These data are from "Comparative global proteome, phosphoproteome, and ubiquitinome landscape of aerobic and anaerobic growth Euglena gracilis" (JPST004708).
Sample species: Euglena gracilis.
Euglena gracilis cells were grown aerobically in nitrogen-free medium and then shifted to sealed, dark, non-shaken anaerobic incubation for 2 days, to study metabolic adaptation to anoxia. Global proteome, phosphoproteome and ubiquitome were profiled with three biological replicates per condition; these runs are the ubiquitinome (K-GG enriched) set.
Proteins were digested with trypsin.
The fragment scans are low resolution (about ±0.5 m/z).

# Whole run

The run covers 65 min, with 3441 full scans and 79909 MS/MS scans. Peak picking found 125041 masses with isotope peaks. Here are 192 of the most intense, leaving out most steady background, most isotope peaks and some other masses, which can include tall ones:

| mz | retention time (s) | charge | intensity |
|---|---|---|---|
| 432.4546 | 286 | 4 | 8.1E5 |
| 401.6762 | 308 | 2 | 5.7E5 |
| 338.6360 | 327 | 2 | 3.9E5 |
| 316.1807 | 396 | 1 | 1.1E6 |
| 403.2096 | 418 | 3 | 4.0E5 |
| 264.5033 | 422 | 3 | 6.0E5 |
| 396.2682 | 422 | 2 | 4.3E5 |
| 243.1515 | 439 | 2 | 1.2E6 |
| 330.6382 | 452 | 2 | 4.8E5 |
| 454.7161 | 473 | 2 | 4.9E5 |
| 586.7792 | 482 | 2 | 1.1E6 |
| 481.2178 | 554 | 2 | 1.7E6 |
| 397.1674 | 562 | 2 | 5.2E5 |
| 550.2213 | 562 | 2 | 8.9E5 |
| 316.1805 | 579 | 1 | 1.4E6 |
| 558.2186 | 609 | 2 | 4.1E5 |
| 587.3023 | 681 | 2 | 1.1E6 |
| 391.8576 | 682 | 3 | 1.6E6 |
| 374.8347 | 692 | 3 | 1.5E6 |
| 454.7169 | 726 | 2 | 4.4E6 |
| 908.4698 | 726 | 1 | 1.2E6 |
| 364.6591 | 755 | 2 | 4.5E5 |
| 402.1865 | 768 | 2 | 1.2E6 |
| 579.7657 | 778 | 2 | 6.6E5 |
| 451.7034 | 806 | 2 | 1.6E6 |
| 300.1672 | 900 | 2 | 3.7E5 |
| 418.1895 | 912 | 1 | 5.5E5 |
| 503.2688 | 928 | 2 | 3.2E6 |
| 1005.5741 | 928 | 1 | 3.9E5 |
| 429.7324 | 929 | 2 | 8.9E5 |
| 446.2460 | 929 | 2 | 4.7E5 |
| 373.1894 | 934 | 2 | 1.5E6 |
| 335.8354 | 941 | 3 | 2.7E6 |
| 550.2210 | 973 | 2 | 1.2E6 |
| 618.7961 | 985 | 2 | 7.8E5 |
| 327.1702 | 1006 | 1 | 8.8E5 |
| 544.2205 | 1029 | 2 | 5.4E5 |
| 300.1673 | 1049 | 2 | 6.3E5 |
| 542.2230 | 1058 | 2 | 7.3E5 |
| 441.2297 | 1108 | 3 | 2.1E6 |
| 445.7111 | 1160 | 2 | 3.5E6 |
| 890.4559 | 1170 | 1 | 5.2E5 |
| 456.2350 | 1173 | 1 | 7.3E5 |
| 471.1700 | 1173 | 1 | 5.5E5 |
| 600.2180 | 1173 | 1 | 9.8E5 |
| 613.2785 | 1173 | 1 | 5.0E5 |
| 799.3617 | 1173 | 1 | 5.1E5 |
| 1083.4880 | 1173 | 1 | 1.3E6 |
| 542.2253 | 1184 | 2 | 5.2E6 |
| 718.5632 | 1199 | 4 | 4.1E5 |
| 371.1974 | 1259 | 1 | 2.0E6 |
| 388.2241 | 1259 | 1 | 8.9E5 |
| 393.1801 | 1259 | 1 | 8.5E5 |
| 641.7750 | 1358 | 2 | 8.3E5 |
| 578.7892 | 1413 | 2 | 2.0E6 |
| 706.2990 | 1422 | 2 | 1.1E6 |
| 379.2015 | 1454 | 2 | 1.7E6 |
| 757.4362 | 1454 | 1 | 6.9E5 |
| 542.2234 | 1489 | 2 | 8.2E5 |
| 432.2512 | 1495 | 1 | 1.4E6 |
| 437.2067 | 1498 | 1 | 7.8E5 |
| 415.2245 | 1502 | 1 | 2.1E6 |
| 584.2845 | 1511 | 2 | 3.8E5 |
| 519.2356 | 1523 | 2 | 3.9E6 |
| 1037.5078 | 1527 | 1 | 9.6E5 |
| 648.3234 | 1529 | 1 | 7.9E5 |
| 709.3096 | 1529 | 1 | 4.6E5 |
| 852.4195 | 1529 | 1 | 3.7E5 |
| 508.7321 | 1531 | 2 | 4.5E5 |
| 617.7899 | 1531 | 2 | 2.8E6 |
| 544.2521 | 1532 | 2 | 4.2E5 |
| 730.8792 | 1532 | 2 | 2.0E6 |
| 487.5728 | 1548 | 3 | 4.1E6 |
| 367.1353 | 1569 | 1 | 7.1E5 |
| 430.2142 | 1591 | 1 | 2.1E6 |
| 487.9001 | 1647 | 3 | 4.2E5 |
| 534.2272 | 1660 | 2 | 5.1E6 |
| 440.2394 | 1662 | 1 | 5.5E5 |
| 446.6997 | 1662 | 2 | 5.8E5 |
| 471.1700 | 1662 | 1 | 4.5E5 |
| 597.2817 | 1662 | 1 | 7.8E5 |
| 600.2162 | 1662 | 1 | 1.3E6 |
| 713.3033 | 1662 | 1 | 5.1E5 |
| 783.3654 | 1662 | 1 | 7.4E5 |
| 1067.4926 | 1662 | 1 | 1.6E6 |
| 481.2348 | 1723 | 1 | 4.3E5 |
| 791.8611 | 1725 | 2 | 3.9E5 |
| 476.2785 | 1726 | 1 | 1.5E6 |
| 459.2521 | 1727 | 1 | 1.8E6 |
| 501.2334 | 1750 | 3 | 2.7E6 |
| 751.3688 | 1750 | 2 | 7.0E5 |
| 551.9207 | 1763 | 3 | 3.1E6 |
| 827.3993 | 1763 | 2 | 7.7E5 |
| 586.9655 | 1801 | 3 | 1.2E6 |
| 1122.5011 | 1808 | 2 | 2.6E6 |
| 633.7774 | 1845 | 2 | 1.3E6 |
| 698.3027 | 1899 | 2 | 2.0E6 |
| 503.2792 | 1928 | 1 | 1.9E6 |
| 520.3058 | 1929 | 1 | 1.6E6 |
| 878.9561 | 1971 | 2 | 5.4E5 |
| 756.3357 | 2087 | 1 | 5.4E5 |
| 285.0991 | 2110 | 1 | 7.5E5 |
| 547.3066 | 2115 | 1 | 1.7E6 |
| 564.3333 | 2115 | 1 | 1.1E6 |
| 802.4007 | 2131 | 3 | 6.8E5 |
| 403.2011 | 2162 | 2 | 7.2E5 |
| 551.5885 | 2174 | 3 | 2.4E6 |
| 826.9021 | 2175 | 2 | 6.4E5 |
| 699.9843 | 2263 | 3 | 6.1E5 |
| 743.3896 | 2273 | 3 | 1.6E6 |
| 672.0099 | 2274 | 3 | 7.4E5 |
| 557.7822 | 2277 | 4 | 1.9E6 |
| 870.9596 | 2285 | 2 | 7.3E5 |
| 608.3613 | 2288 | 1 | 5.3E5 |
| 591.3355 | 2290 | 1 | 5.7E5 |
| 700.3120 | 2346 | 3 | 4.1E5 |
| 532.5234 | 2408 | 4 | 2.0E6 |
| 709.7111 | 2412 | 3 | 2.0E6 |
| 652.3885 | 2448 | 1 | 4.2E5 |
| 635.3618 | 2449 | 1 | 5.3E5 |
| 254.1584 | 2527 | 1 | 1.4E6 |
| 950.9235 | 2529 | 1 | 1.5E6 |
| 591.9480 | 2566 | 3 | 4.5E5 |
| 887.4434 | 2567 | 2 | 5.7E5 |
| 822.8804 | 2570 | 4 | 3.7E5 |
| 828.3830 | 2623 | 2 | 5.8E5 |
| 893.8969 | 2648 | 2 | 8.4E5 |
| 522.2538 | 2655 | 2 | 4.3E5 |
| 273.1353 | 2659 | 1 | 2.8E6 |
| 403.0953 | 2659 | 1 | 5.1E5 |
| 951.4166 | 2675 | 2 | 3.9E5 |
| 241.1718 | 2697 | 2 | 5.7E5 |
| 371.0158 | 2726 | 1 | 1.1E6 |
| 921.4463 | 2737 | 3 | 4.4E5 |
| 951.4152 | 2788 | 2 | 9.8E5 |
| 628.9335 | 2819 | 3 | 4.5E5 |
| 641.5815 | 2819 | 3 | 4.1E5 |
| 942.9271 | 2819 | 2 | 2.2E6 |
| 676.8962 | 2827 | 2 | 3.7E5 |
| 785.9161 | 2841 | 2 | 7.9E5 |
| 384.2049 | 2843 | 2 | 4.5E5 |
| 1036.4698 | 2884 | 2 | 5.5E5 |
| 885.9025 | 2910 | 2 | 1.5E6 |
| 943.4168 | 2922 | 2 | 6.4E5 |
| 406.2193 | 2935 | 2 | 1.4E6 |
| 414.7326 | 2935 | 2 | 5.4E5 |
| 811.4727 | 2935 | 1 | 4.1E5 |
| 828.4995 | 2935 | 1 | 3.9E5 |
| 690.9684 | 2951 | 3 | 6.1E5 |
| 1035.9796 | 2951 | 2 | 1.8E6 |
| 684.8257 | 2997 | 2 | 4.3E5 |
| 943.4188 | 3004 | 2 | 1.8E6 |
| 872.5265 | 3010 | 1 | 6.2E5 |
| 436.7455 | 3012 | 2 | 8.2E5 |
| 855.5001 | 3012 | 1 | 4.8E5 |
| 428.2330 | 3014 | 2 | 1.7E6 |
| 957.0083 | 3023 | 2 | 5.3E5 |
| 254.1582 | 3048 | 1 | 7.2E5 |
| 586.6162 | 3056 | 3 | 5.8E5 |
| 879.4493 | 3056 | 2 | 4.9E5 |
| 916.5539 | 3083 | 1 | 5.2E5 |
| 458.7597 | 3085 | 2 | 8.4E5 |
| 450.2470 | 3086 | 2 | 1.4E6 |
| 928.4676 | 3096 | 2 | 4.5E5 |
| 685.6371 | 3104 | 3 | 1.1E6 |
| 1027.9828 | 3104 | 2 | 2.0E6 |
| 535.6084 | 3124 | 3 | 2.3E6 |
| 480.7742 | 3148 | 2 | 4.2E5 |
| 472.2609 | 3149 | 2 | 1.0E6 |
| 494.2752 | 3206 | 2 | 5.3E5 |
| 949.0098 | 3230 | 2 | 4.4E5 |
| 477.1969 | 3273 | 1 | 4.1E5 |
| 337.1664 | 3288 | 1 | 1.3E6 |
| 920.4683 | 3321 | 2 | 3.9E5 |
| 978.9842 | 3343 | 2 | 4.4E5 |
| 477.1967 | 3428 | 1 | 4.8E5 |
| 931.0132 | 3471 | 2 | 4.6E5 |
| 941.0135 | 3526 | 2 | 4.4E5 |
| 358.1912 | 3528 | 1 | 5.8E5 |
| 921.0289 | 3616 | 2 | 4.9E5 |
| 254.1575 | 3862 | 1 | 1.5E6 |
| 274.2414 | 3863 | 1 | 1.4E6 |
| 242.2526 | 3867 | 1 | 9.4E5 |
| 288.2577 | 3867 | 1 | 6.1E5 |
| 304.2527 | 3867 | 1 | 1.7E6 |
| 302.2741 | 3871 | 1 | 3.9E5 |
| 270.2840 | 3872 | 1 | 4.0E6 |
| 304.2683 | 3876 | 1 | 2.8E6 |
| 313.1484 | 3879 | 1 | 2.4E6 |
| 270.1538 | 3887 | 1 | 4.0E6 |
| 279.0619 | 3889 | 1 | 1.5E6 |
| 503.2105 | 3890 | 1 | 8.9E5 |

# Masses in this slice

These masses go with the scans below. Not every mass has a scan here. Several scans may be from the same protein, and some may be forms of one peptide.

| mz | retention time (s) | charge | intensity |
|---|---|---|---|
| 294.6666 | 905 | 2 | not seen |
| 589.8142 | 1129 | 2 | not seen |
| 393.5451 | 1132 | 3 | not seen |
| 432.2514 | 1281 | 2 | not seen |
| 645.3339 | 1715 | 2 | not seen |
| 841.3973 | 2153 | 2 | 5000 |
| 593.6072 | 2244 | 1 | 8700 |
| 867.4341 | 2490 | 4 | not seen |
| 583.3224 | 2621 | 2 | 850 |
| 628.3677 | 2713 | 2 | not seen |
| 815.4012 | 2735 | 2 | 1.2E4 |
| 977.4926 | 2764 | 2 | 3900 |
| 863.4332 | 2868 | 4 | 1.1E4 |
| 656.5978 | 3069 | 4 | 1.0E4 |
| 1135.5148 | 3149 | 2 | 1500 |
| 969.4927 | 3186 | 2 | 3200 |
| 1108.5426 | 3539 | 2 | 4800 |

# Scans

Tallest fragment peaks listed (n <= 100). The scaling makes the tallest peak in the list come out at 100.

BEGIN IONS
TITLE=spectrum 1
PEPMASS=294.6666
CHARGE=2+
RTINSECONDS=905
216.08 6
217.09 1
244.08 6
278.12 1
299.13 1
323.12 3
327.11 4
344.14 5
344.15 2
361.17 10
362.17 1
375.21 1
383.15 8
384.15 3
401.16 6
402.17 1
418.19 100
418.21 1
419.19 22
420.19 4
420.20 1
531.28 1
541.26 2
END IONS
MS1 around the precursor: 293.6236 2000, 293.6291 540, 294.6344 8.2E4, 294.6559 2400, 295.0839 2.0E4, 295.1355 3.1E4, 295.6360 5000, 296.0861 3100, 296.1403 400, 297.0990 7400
Interpretation: unidentified

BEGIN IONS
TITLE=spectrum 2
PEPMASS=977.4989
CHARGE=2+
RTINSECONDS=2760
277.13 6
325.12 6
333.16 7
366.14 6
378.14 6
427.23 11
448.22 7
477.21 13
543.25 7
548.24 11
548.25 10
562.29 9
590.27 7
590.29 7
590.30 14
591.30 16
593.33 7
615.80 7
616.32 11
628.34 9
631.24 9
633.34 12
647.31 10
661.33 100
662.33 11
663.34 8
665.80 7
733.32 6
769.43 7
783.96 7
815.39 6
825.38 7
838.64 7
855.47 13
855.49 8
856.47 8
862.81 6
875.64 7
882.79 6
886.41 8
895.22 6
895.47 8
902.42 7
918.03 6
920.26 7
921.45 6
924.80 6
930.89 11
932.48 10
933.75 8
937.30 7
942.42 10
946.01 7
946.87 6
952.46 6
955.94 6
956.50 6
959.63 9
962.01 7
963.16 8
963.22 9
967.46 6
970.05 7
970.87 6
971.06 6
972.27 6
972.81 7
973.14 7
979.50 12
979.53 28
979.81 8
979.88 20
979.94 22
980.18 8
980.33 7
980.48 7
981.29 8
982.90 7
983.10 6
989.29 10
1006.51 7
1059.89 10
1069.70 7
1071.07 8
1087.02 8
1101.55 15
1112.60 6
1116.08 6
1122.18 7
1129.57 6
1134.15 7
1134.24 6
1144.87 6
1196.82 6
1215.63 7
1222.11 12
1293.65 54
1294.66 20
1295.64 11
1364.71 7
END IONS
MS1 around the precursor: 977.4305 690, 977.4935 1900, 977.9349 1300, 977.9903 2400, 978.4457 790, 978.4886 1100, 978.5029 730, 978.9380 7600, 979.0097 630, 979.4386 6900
Interpretation: LLYEAAPM[Oxidation]SFLIEQAGGK [probable, 90%]
Source protein: fructose-bisphosphatase (FBP, A3QSS7, Euglena gracilis)
Interpreted peaks: 661.33 b6, 1293.65 y12, 1294.66 y12 M+1, 590.30 b5, 633.34 a6, 662.33 b6 M+1, 647.31 y12^2, 562.29 a5, 1364.71 y13, 815.39 y8

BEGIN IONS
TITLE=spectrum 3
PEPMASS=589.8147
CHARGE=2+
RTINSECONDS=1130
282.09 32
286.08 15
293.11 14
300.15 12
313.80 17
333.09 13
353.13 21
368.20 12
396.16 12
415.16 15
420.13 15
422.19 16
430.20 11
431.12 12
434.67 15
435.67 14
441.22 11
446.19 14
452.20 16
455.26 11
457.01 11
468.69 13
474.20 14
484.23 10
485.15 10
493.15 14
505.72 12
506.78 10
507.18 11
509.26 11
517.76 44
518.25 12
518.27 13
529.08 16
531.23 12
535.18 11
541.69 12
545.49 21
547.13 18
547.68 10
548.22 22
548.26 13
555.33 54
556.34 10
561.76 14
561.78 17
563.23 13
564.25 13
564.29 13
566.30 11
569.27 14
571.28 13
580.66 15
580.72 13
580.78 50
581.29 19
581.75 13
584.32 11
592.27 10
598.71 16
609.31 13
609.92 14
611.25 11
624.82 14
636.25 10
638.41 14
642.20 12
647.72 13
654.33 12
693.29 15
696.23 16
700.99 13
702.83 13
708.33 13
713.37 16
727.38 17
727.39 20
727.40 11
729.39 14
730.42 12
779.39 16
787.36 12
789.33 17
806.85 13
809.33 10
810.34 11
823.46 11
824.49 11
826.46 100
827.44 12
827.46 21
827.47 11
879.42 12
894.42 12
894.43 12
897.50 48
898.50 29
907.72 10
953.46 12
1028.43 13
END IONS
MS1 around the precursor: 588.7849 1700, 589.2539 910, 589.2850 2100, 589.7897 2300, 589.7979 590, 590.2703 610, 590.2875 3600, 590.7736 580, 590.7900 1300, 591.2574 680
Interpretation: SGHAVGDLPGIR [confident, 99%]
Source protein: 40S small subunit ribosomal protein uS12 (A0A7L5NU56, Euglena gracilis)
Interpreted peaks: 826.46 y8, 555.33 y5, 580.78 precursor-18^2, 897.50 y9, 517.76 y10^2, 282.09 b3, 898.50 y9 M+1, 353.13 b4, 727.39 y7, 452.20 b5, 827.44 y8 M+1, 509.26 b6, 556.34 y5 M+1

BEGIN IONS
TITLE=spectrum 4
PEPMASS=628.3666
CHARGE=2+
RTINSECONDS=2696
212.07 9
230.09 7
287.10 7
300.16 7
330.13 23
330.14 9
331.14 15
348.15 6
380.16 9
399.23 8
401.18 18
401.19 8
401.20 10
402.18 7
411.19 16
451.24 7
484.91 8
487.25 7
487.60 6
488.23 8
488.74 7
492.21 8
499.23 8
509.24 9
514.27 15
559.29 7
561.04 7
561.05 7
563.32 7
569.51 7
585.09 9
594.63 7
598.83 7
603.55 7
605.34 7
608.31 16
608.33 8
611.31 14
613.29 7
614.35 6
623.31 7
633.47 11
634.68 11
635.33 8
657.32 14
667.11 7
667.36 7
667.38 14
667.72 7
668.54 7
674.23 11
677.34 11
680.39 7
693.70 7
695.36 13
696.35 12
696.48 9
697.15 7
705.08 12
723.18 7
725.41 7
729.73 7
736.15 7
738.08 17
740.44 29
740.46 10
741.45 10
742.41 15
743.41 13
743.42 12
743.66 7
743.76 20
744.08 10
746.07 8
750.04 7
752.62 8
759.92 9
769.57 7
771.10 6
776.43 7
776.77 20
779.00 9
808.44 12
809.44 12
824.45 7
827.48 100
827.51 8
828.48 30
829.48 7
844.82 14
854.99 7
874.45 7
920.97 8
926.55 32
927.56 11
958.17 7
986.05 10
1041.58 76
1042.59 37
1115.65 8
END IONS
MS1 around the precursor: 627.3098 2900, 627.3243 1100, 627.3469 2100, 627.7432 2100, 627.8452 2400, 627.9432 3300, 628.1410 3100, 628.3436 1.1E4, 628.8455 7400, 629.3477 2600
Interpretation: TLDVSIIIPER [probable, 90%]
Source protein: ATP synthase epsilon chain, chloroplastic (atpE, P31477, Euglena gracilis)
Interpreted peaks: 827.48 y7, 1041.58 y9, 1042.59 y9 M+1, 926.55 y8, 740.44 y6, 330.13 b3, 401.18 y3, 411.19 b4-18, 514.27 y4, 742.41 b7, 611.31 b6-18, 927.56 y8 M+1, 488.23 a5, 287.10 y2-17

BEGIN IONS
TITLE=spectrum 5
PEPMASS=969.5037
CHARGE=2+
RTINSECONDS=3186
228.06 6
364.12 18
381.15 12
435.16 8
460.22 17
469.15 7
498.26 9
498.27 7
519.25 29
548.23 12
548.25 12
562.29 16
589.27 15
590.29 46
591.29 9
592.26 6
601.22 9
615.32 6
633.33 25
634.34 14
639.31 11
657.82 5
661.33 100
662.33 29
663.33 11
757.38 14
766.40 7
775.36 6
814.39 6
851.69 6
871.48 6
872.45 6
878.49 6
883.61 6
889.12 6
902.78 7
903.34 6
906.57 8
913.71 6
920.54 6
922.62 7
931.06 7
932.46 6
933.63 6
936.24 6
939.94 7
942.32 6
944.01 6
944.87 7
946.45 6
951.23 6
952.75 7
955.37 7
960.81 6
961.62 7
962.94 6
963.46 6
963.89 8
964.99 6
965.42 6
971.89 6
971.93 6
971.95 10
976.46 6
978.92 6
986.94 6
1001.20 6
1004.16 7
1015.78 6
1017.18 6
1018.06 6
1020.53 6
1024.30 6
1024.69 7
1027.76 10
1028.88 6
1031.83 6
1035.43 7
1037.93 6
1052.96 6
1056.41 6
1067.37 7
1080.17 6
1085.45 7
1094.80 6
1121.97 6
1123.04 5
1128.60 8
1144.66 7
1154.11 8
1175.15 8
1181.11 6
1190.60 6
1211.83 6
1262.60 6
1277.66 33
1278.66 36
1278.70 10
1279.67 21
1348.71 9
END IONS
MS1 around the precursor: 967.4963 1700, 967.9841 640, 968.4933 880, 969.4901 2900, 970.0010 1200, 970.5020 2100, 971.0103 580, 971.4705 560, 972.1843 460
Compared with scan 2, the neutral mass is about 15.99 Da lighter. Shared peaks include that scan's b5 and b6. Moved by the same mass, divided by the ion's charge: scan 2's y12 to 1277.66, y12^2 to 639.31, y13 to 1348.71.
Interpretation: LLYEAAPMSFLIEQAGGK [confident, 99%]
Source protein: fructose-bisphosphatase (FBP, A3QSS7, Euglena gracilis)
Interpreted peaks: 661.33 b6, 590.29 b5, 1277.66 y12, 519.25 b4, 662.33 b6 M+1, 633.33 a6, 460.22 y5, 562.29 a5, 589.27 y6, 639.31 y12^2, 1348.71 y13, 591.29 b5 M+1, 871.48 b8-18, 976.46 b9

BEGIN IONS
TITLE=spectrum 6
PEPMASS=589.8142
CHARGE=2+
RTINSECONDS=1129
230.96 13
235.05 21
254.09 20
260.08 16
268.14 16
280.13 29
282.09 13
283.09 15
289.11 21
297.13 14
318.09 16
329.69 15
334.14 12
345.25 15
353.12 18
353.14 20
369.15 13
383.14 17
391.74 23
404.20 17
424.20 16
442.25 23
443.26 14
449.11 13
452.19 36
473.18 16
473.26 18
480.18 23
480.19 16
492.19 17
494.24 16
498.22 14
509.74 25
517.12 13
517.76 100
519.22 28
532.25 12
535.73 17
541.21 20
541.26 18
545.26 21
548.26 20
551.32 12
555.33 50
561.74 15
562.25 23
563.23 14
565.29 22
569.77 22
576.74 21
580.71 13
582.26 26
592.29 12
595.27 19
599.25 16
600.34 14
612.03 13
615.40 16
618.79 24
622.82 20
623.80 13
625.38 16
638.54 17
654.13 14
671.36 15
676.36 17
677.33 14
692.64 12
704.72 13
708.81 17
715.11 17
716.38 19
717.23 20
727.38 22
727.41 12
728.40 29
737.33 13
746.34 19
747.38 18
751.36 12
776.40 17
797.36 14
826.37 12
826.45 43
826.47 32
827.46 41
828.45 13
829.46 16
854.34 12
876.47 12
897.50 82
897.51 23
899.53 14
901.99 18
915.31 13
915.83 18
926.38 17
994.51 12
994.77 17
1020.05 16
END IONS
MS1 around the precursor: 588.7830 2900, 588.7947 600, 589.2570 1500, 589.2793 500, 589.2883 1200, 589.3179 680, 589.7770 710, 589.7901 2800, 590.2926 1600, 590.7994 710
The same precursor as scan 3 and at about the same time. Recurring here: that scan's b3, b4, b5, y5, y7, y8, y9 and y10^2.
Interpretation: SGHAVGDLPGIR [confident, 99%]
Source protein: 40S small subunit ribosomal protein uS12 (A0A7L5NU56, Euglena gracilis)
Interpreted peaks: 517.76 y10^2, 897.50 y9, 555.33 y5, 826.45 y8, 452.19 b5, 442.25 y4, 727.38 y7, 254.09 a3, 353.14 b4, 424.20 a5 or y4-18, 345.25 y3, 737.33 b8, 580.71 precursor-18^2, 282.09 b3

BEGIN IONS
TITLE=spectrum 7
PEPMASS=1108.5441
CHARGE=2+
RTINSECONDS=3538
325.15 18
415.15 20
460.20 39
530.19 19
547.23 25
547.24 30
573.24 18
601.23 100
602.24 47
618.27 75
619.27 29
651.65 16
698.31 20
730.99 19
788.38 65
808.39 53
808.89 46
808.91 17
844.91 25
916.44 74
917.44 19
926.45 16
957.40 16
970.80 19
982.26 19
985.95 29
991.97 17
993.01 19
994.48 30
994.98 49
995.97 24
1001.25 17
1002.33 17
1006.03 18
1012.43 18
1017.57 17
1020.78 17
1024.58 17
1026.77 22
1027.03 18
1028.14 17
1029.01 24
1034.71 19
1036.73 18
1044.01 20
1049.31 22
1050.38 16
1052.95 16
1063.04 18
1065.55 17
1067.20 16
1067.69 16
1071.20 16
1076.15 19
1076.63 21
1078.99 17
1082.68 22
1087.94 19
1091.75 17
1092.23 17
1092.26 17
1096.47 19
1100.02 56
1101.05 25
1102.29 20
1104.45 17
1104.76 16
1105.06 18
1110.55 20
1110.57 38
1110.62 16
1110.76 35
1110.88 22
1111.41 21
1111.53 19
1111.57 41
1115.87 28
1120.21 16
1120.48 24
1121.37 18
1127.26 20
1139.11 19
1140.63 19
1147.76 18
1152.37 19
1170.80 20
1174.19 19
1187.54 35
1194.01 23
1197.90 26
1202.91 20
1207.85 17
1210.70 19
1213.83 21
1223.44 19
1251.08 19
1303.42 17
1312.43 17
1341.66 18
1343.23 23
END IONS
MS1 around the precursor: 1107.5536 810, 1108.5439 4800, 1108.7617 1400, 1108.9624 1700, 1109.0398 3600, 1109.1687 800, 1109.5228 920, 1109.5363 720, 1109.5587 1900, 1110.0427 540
Interpretation: DIWDAPVQDFIQGLASGNNR [confident, 99%]
Source protein: fructose-bisphosphatase (FBP, A3QSS7, Euglena gracilis)
Interpreted peaks: 601.23 b5, 618.27 y6, 916.44 y9, 788.38 y8, 808.39 y15^2, 994.98 y18^2, 602.24 b5 M+1, 460.20 y4, 1187.54 b10, 547.24 y5, 619.27 y6 M+1, 415.15 b3, 698.31 b6, 917.44 y9 M+1, 530.19 b4, 1012.43 a9, 573.24 a5

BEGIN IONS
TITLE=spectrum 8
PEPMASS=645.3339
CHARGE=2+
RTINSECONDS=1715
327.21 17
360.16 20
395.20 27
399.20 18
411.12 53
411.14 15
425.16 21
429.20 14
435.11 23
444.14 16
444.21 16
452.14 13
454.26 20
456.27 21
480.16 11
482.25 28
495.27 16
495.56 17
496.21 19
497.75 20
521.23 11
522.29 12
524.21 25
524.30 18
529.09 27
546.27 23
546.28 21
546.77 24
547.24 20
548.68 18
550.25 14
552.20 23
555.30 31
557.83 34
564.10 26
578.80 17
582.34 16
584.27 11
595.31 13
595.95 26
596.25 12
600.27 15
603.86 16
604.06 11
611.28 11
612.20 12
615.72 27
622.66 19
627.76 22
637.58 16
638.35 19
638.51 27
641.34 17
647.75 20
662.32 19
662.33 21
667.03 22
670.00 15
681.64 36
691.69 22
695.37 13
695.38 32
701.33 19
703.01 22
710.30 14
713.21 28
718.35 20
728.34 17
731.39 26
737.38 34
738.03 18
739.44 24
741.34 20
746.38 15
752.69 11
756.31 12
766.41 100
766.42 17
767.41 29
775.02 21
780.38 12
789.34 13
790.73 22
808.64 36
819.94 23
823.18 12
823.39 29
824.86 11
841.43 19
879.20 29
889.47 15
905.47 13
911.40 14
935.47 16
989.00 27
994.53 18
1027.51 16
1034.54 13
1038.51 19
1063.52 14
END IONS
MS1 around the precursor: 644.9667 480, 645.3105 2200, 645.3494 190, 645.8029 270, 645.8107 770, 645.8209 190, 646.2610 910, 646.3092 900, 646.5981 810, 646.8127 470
Interpretation: [Gln->pyro-Glu]-QSPDIAGGVHIGR [probable, 90%]
Source protein: methionine adenosyltransferase (MATX, D7PVZ2, Euglena gracilis)
Interpreted peaks: 766.41 y8, 411.12 b4, 695.38 y7, 482.25 y4, 524.21 b5, 496.21 a5, 638.35 y6, 994.53 y10, 327.21 y3-18, 595.31 b6

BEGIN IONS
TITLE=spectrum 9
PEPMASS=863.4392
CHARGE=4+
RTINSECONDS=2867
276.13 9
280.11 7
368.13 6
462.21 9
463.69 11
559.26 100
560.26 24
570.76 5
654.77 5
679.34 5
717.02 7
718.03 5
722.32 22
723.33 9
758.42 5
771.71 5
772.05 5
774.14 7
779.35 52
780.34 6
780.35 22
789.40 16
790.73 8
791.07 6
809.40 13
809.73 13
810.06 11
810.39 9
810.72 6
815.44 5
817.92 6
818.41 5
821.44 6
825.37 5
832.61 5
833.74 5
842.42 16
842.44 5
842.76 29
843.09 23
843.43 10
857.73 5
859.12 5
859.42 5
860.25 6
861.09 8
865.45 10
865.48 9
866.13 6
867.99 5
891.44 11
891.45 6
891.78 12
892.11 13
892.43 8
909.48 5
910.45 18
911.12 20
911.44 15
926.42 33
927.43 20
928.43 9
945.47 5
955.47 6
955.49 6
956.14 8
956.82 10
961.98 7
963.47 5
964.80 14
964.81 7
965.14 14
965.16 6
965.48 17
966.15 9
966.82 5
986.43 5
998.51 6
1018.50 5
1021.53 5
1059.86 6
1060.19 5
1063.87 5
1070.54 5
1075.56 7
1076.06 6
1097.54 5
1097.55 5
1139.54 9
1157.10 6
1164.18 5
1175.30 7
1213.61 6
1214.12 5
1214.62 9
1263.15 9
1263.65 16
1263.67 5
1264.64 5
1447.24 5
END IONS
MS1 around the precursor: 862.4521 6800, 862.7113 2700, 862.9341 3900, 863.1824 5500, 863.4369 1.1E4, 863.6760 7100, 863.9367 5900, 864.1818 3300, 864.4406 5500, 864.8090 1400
Interpretation: VYTSRYIGSMVGDVHRTLLYGGVFGYPADTR [confident, 99%]
Source protein: fructose-bisphosphatase (FBP, A3QSS7, Euglena gracilis)
Interpreted peaks: 559.26 y5, 779.35 y7, 926.42 y8, 842.76 b23^3, 560.26 y5 M+1, 722.32 y6, 927.43 y8 M+1, 1263.65 b23^2, 965.14 b26^3, 809.73 b22^3, 891.78 b24^3, 463.69 y8^2, 865.45 b7-18, 1139.54 y11, 462.21 y4, 723.33 y6 M+1, 276.13 y2, 1213.61 b22^2, 780.34 y7 M+1, 815.44 y15^2, 1097.54 y20^2, 1018.50 b18^2

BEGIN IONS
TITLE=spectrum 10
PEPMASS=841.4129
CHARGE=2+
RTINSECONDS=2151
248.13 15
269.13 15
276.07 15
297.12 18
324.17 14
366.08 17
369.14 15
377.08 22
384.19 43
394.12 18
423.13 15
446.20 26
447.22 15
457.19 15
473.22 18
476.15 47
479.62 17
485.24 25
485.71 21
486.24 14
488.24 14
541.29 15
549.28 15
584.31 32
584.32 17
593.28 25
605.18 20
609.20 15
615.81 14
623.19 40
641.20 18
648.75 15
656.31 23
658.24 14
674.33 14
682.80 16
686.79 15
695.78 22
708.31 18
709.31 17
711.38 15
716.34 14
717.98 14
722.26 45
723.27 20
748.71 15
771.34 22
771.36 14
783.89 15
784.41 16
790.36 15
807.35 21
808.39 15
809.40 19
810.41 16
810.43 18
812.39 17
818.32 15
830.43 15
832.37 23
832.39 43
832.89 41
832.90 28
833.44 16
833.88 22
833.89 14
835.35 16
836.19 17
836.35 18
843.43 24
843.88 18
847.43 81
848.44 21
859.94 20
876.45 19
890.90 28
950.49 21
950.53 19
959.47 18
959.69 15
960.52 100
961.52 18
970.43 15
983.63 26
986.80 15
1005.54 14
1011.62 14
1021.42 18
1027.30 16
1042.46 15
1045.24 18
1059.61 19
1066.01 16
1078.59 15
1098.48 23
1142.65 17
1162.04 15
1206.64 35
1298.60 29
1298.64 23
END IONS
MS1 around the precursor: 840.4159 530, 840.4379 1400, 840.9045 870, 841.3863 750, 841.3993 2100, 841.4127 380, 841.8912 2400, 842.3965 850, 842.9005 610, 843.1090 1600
Interpretation: DNM[Oxidation]VM[Oxidation]VLGEITTQAK [confident, 99%]
Source protein: methionine adenosyltransferase (MATX, D7PVZ2, Euglena gracilis)
Interpreted peaks: 960.52 y9, 847.43 y8, 476.15 b4, 722.26 b6, 832.39 precursor-18^2, 623.19 b5, 1206.64 y11, 377.08 b3, 848.44 y8 M+1, 723.27 b6 M+1, 605.18 b5-18, 1059.61 y10, 961.52 y9 M+1, 1021.42 b9, 835.35 b7, 783.89 y14^2, 818.32 b7-17, 830.43 y8-17, 447.22 y4, 790.36 y7

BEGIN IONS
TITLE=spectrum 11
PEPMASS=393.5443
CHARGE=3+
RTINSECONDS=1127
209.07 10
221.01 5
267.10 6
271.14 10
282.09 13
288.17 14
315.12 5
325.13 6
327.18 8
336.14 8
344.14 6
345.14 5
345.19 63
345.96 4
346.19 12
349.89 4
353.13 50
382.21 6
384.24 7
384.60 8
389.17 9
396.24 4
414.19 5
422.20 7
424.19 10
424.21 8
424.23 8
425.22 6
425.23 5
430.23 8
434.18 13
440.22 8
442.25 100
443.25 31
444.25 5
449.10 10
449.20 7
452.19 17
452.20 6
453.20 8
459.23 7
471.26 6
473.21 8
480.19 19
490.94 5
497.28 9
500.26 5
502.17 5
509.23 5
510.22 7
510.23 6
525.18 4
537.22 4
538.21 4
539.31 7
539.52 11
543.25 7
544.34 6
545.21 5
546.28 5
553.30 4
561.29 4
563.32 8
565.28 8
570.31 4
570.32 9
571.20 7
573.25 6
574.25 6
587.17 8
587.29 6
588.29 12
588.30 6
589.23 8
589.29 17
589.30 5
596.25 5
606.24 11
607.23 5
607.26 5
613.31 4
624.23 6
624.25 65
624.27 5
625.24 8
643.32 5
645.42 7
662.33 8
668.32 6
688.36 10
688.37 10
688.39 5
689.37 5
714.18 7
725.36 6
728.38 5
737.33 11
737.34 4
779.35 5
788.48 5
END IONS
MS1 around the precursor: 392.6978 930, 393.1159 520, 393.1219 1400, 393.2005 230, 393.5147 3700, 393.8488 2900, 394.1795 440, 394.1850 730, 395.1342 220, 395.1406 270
Same neutral mass as scan 6, in a different charge state and at about the same time. The peaks in common include scan 6's b3, b4, b5, b8, y3 and y4.
Interpretation: SGHAVGDLPGIR [confident, 99%]
Source protein: 40S small subunit ribosomal protein uS12 (A0A7L5NU56, Euglena gracilis)
Interpreted peaks: 442.25 y4, 624.25 b7, 345.19 y3, 353.13 b4, 443.25 y4 M+1, 452.19 b5, 288.17 y2, 282.09 b3, 434.18 b5-18, 737.33 b8, 606.24 b7-18, 424.19 y4-18 or a5, 449.10 y9^2, 271.14 y2-17, 336.14 y6^2 or b4-17, 509.23 b6, 607.23 b7-18 M+1

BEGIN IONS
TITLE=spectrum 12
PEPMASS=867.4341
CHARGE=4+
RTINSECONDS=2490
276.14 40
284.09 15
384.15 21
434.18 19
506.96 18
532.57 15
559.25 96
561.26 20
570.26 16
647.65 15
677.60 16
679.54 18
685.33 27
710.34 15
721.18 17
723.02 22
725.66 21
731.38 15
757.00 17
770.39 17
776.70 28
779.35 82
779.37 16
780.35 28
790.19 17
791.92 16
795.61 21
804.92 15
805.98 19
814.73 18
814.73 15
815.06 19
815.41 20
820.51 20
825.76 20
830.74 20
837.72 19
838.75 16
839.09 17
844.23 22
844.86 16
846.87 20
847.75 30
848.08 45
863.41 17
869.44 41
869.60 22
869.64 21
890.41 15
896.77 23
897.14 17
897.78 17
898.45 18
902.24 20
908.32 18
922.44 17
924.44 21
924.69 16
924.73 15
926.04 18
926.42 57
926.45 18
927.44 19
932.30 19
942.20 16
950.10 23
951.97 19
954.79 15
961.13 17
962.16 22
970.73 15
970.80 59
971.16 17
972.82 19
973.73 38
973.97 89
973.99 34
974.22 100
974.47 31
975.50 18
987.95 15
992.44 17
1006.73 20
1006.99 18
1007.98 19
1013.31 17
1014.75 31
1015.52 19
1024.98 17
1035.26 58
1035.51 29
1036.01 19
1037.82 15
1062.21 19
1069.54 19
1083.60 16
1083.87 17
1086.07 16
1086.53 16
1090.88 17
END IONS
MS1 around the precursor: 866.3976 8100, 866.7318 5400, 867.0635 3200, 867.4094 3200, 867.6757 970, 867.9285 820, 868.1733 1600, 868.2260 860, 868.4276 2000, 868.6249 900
Against scan 9, this peptide measures about 15.98 Da heavier. Recurring here: scan 9's y2, y5, y7, y8 and y15^2. Shifted by that mass, divided by the ion's charge: scan 9's b23^3 to 848.08.
Interpretation: VYTSRYIGSM[Oxidation]VGDVHRTLLYGGVFGYPADTR [probable, 90%]
Source protein: fructose-bisphosphatase (FBP, A3QSS7, Euglena gracilis)
Interpreted peaks: 559.25 y5, 779.35 y7, 1035.26 y28^3, 926.42 y8, 848.08 b23^3, 276.14 y2, 962.16 y17^2, 815.41 y15^2, 770.39 b6

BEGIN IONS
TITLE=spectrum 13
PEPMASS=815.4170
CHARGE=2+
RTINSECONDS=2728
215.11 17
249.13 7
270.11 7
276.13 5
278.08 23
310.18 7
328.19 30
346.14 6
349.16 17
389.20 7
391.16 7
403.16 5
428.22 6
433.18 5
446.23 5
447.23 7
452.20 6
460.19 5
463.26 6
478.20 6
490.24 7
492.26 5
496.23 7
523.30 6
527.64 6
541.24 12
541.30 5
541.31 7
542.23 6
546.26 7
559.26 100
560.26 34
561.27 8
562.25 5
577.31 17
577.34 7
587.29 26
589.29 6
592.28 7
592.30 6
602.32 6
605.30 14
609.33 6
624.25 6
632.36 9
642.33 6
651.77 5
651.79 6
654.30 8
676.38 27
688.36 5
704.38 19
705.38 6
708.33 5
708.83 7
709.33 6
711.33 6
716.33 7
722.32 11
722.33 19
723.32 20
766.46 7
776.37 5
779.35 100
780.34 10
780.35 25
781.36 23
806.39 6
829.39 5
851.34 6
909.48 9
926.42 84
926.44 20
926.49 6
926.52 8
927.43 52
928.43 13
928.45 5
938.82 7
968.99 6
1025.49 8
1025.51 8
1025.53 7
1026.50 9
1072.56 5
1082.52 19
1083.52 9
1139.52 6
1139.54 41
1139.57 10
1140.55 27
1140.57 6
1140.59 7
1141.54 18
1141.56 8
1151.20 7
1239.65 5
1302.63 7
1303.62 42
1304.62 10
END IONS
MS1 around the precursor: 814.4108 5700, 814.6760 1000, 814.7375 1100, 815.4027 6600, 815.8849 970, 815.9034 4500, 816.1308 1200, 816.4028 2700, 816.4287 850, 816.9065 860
Against scan 9, the neutral mass is about 1820.91 Da lighter. Shared peaks include that scan's y2, y5, y6, y7, y8 and y11.
Interpretation: TLLYGGVFGYPADTR [confident, 99%]
Source protein: fructose-bisphosphatase (FBP, A3QSS7, Euglena gracilis)
Interpreted peaks: 779.35 y7, 559.26 y5, 926.42 y8, 1139.54 y11, 560.26 y5 M+1, 328.19 b3, 676.38 a7, 587.29 b6-18, 722.33 y6, 1082.52 y10, 704.38 b7, 215.11 b2, 577.31 a6, 605.30 b6, 541.24 y5-18, 780.34 y7 M+1, 1083.52 y10 M+1, 909.48 y8-17, 1025.49 y9, 310.18 b3-18, 1302.63 y12, 391.16 y3, 463.26 a4, 651.79 y12^2, 708.33 y13^2, 276.13 y2, 1239.65 b12

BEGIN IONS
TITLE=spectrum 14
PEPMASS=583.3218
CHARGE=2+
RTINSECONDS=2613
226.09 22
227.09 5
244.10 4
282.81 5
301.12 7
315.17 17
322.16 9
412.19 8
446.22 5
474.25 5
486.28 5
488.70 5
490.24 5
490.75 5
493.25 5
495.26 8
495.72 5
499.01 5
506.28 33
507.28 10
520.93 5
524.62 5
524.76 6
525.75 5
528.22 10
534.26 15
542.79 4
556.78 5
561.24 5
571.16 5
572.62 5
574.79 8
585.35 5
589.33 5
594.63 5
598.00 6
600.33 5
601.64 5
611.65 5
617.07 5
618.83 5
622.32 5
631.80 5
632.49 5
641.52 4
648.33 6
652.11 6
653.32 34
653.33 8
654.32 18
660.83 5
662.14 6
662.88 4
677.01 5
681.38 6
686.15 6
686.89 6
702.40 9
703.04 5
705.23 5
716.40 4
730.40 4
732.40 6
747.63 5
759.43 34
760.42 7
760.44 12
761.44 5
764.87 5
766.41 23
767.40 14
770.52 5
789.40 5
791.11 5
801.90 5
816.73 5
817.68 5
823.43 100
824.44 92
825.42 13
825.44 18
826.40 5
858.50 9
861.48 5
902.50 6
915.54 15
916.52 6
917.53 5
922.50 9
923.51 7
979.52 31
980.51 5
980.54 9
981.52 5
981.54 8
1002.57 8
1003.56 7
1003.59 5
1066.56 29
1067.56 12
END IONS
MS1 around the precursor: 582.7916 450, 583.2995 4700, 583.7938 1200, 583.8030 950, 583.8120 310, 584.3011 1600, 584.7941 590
Interpretation: VSGVGLM[Oxidation]ALFR [confident, 99%]
Source protein: 40S small subunit ribosomal protein uS12 (A0A7L5NU56, Euglena gracilis)
Interpreted peaks: 823.43 y7, 653.32 y5, 506.28 y4, 979.52 y9, 1066.56 y10, 766.41 y6, 226.09 b3-18, 315.17 a4, 534.26 y10^2, 767.40 y6 M+1, 1067.56 y10 M+1, 507.28 y4 M+1, 322.16 y2, 922.50 y8, 412.19 y7^2, 495.26 b6-18, 980.51 y9 M+1, 244.10 b3

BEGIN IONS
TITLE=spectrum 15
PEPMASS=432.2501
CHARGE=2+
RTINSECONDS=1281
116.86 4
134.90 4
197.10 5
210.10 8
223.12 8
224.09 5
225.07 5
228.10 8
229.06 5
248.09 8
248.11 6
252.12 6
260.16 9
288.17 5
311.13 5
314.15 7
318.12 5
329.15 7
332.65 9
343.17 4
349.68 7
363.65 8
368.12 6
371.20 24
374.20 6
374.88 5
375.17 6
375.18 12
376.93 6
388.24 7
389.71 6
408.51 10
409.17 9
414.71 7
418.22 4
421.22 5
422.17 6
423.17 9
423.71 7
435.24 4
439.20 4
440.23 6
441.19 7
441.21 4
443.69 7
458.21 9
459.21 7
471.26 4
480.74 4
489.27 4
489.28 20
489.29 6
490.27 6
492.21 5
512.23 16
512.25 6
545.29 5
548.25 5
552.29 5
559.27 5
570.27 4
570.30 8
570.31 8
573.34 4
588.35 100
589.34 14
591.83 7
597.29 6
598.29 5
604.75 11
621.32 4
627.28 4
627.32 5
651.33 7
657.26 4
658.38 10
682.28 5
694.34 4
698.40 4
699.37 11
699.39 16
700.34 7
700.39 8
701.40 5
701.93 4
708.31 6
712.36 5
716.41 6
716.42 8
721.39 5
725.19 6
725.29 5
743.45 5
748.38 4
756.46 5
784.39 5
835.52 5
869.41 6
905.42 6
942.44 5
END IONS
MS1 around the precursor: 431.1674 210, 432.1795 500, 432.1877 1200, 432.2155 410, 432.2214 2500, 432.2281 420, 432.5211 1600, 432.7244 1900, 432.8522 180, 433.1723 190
Interpretation: FQVTQLK [probable, 90%]
Source protein: ATP synthase epsilon chain, chloroplastic (atpE, P31477, Euglena gracilis)
Interpreted peaks: 588.35 y5, 371.20 y3-17, 489.28 y4, 589.34 y5 M+1, 375.18 b3, 699.37 b6-18 or y6-17, 423.17 precursor-18^2, 260.16 y2, 458.21 b4-18, 570.30 y5-18, 248.09 a2, 716.42 y6, 388.24 y3, 471.26 y4-18, 698.40 y6-18

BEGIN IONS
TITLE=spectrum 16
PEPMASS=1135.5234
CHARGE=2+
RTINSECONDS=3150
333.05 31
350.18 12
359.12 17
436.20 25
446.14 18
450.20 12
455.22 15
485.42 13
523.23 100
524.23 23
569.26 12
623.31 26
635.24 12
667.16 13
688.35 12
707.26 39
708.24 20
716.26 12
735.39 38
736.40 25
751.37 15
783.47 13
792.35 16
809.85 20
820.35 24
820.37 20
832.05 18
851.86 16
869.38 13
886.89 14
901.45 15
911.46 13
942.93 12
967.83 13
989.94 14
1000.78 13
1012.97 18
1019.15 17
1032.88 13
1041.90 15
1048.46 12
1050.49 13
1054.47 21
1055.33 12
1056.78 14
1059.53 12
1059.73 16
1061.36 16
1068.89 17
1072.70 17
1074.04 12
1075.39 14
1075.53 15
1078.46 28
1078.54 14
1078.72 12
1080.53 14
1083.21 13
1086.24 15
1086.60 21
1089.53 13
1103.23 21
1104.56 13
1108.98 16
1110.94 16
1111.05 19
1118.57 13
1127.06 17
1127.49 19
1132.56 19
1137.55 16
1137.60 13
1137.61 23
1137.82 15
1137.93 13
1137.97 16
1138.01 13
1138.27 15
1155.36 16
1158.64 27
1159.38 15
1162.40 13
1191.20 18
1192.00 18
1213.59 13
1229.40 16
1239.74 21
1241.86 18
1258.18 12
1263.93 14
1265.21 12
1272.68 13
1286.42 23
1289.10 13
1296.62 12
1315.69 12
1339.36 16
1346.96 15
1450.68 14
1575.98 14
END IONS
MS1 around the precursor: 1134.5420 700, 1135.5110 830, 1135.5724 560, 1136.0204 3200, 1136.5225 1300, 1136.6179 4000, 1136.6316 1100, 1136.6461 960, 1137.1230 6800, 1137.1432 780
Interpretation: DGC[Carbamidomethyl]LNFIEENDEVLVSGFGR [probable, 90%]
Source protein: 40S small subunit ribosomal protein uS12 (A0A7L5NU56, Euglena gracilis)
Interpreted peaks: 523.23 y5, 707.26 b6, 735.39 y7, 333.05 b3, 436.20 y4, 820.35 b7, 524.23 y5 M+1, 708.24 b6 M+1, 446.14 b4, 1061.36 b9-17, 792.35 a7, 1078.54 y10, 1450.68 y13, 1050.49 a9

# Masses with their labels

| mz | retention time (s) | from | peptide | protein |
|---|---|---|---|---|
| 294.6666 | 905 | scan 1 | not assigned | - |
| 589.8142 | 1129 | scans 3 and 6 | SGHAVGDLPGIR | 40S small subunit ribosomal protein uS12 (A0A7L5NU56) |
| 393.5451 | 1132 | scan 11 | SGHAVGDLPGIR | 40S small subunit ribosomal protein uS12 (A0A7L5NU56) |
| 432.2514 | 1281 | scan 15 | FQVTQLK | atpE |
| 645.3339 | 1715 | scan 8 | [Gln->pyro-Glu]-QSPDIAGGVHIGR | MATX |
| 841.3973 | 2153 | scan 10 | DNM[Oxidation]VM[Oxidation]VLGEITTQAK | MATX |
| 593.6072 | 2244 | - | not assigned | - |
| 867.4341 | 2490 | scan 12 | VYTSRYIGSM[Oxidation]VGDVHRTLLYGGVFGYPADTR | FBP |
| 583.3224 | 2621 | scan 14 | VSGVGLM[Oxidation]ALFR | 40S small subunit ribosomal protein uS12 (A0A7L5NU56) |
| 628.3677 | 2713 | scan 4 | TLDVSIIIPER | atpE |
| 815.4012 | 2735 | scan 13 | TLLYGGVFGYPADTR | FBP |
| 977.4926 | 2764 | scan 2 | LLYEAAPM[Oxidation]SFLIEQAGGK | FBP |
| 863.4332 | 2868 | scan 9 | VYTSRYIGSMVGDVHRTLLYGGVFGYPADTR | FBP |
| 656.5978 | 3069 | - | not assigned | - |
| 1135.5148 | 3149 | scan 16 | DGC[Carbamidomethyl]LNFIEENDEVLVSGFGR | 40S small subunit ribosomal protein uS12 (A0A7L5NU56) |
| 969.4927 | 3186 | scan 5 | LLYEAAPMSFLIEQAGGK | FBP |
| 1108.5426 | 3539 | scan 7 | DIWDAPVQDFIQGLASGNNR | FBP |

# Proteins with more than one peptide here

- Scans 2, 5, 7, 9, 12 and 13: 4 peptides of fructose-bisphosphatase (FBP, A3QSS7, Euglena gracilis). These scans cover residues 422-441, 445-475 and 483-500 of its 555 residues.
- Scans 3, 6, 11, 14 and 16: 3 peptides of 40S small subunit ribosomal protein uS12 (A0A7L5NU56, Euglena gracilis). These scans cover residues 88-119 and 125-135 of its 143 residues.
- Scans 4 and 15: 2 peptides of ATP synthase epsilon chain, chloroplastic (atpE, P31477, Euglena gracilis). These scans cover residues 2-12 and 128-134 of its 135 residues.
- Scans 8 and 10: 2 peptides of methionine adenosyltransferase (MATX, D7PVZ2, Euglena gracilis). These scans cover residues 61-75 and 120-132 of its 471 residues.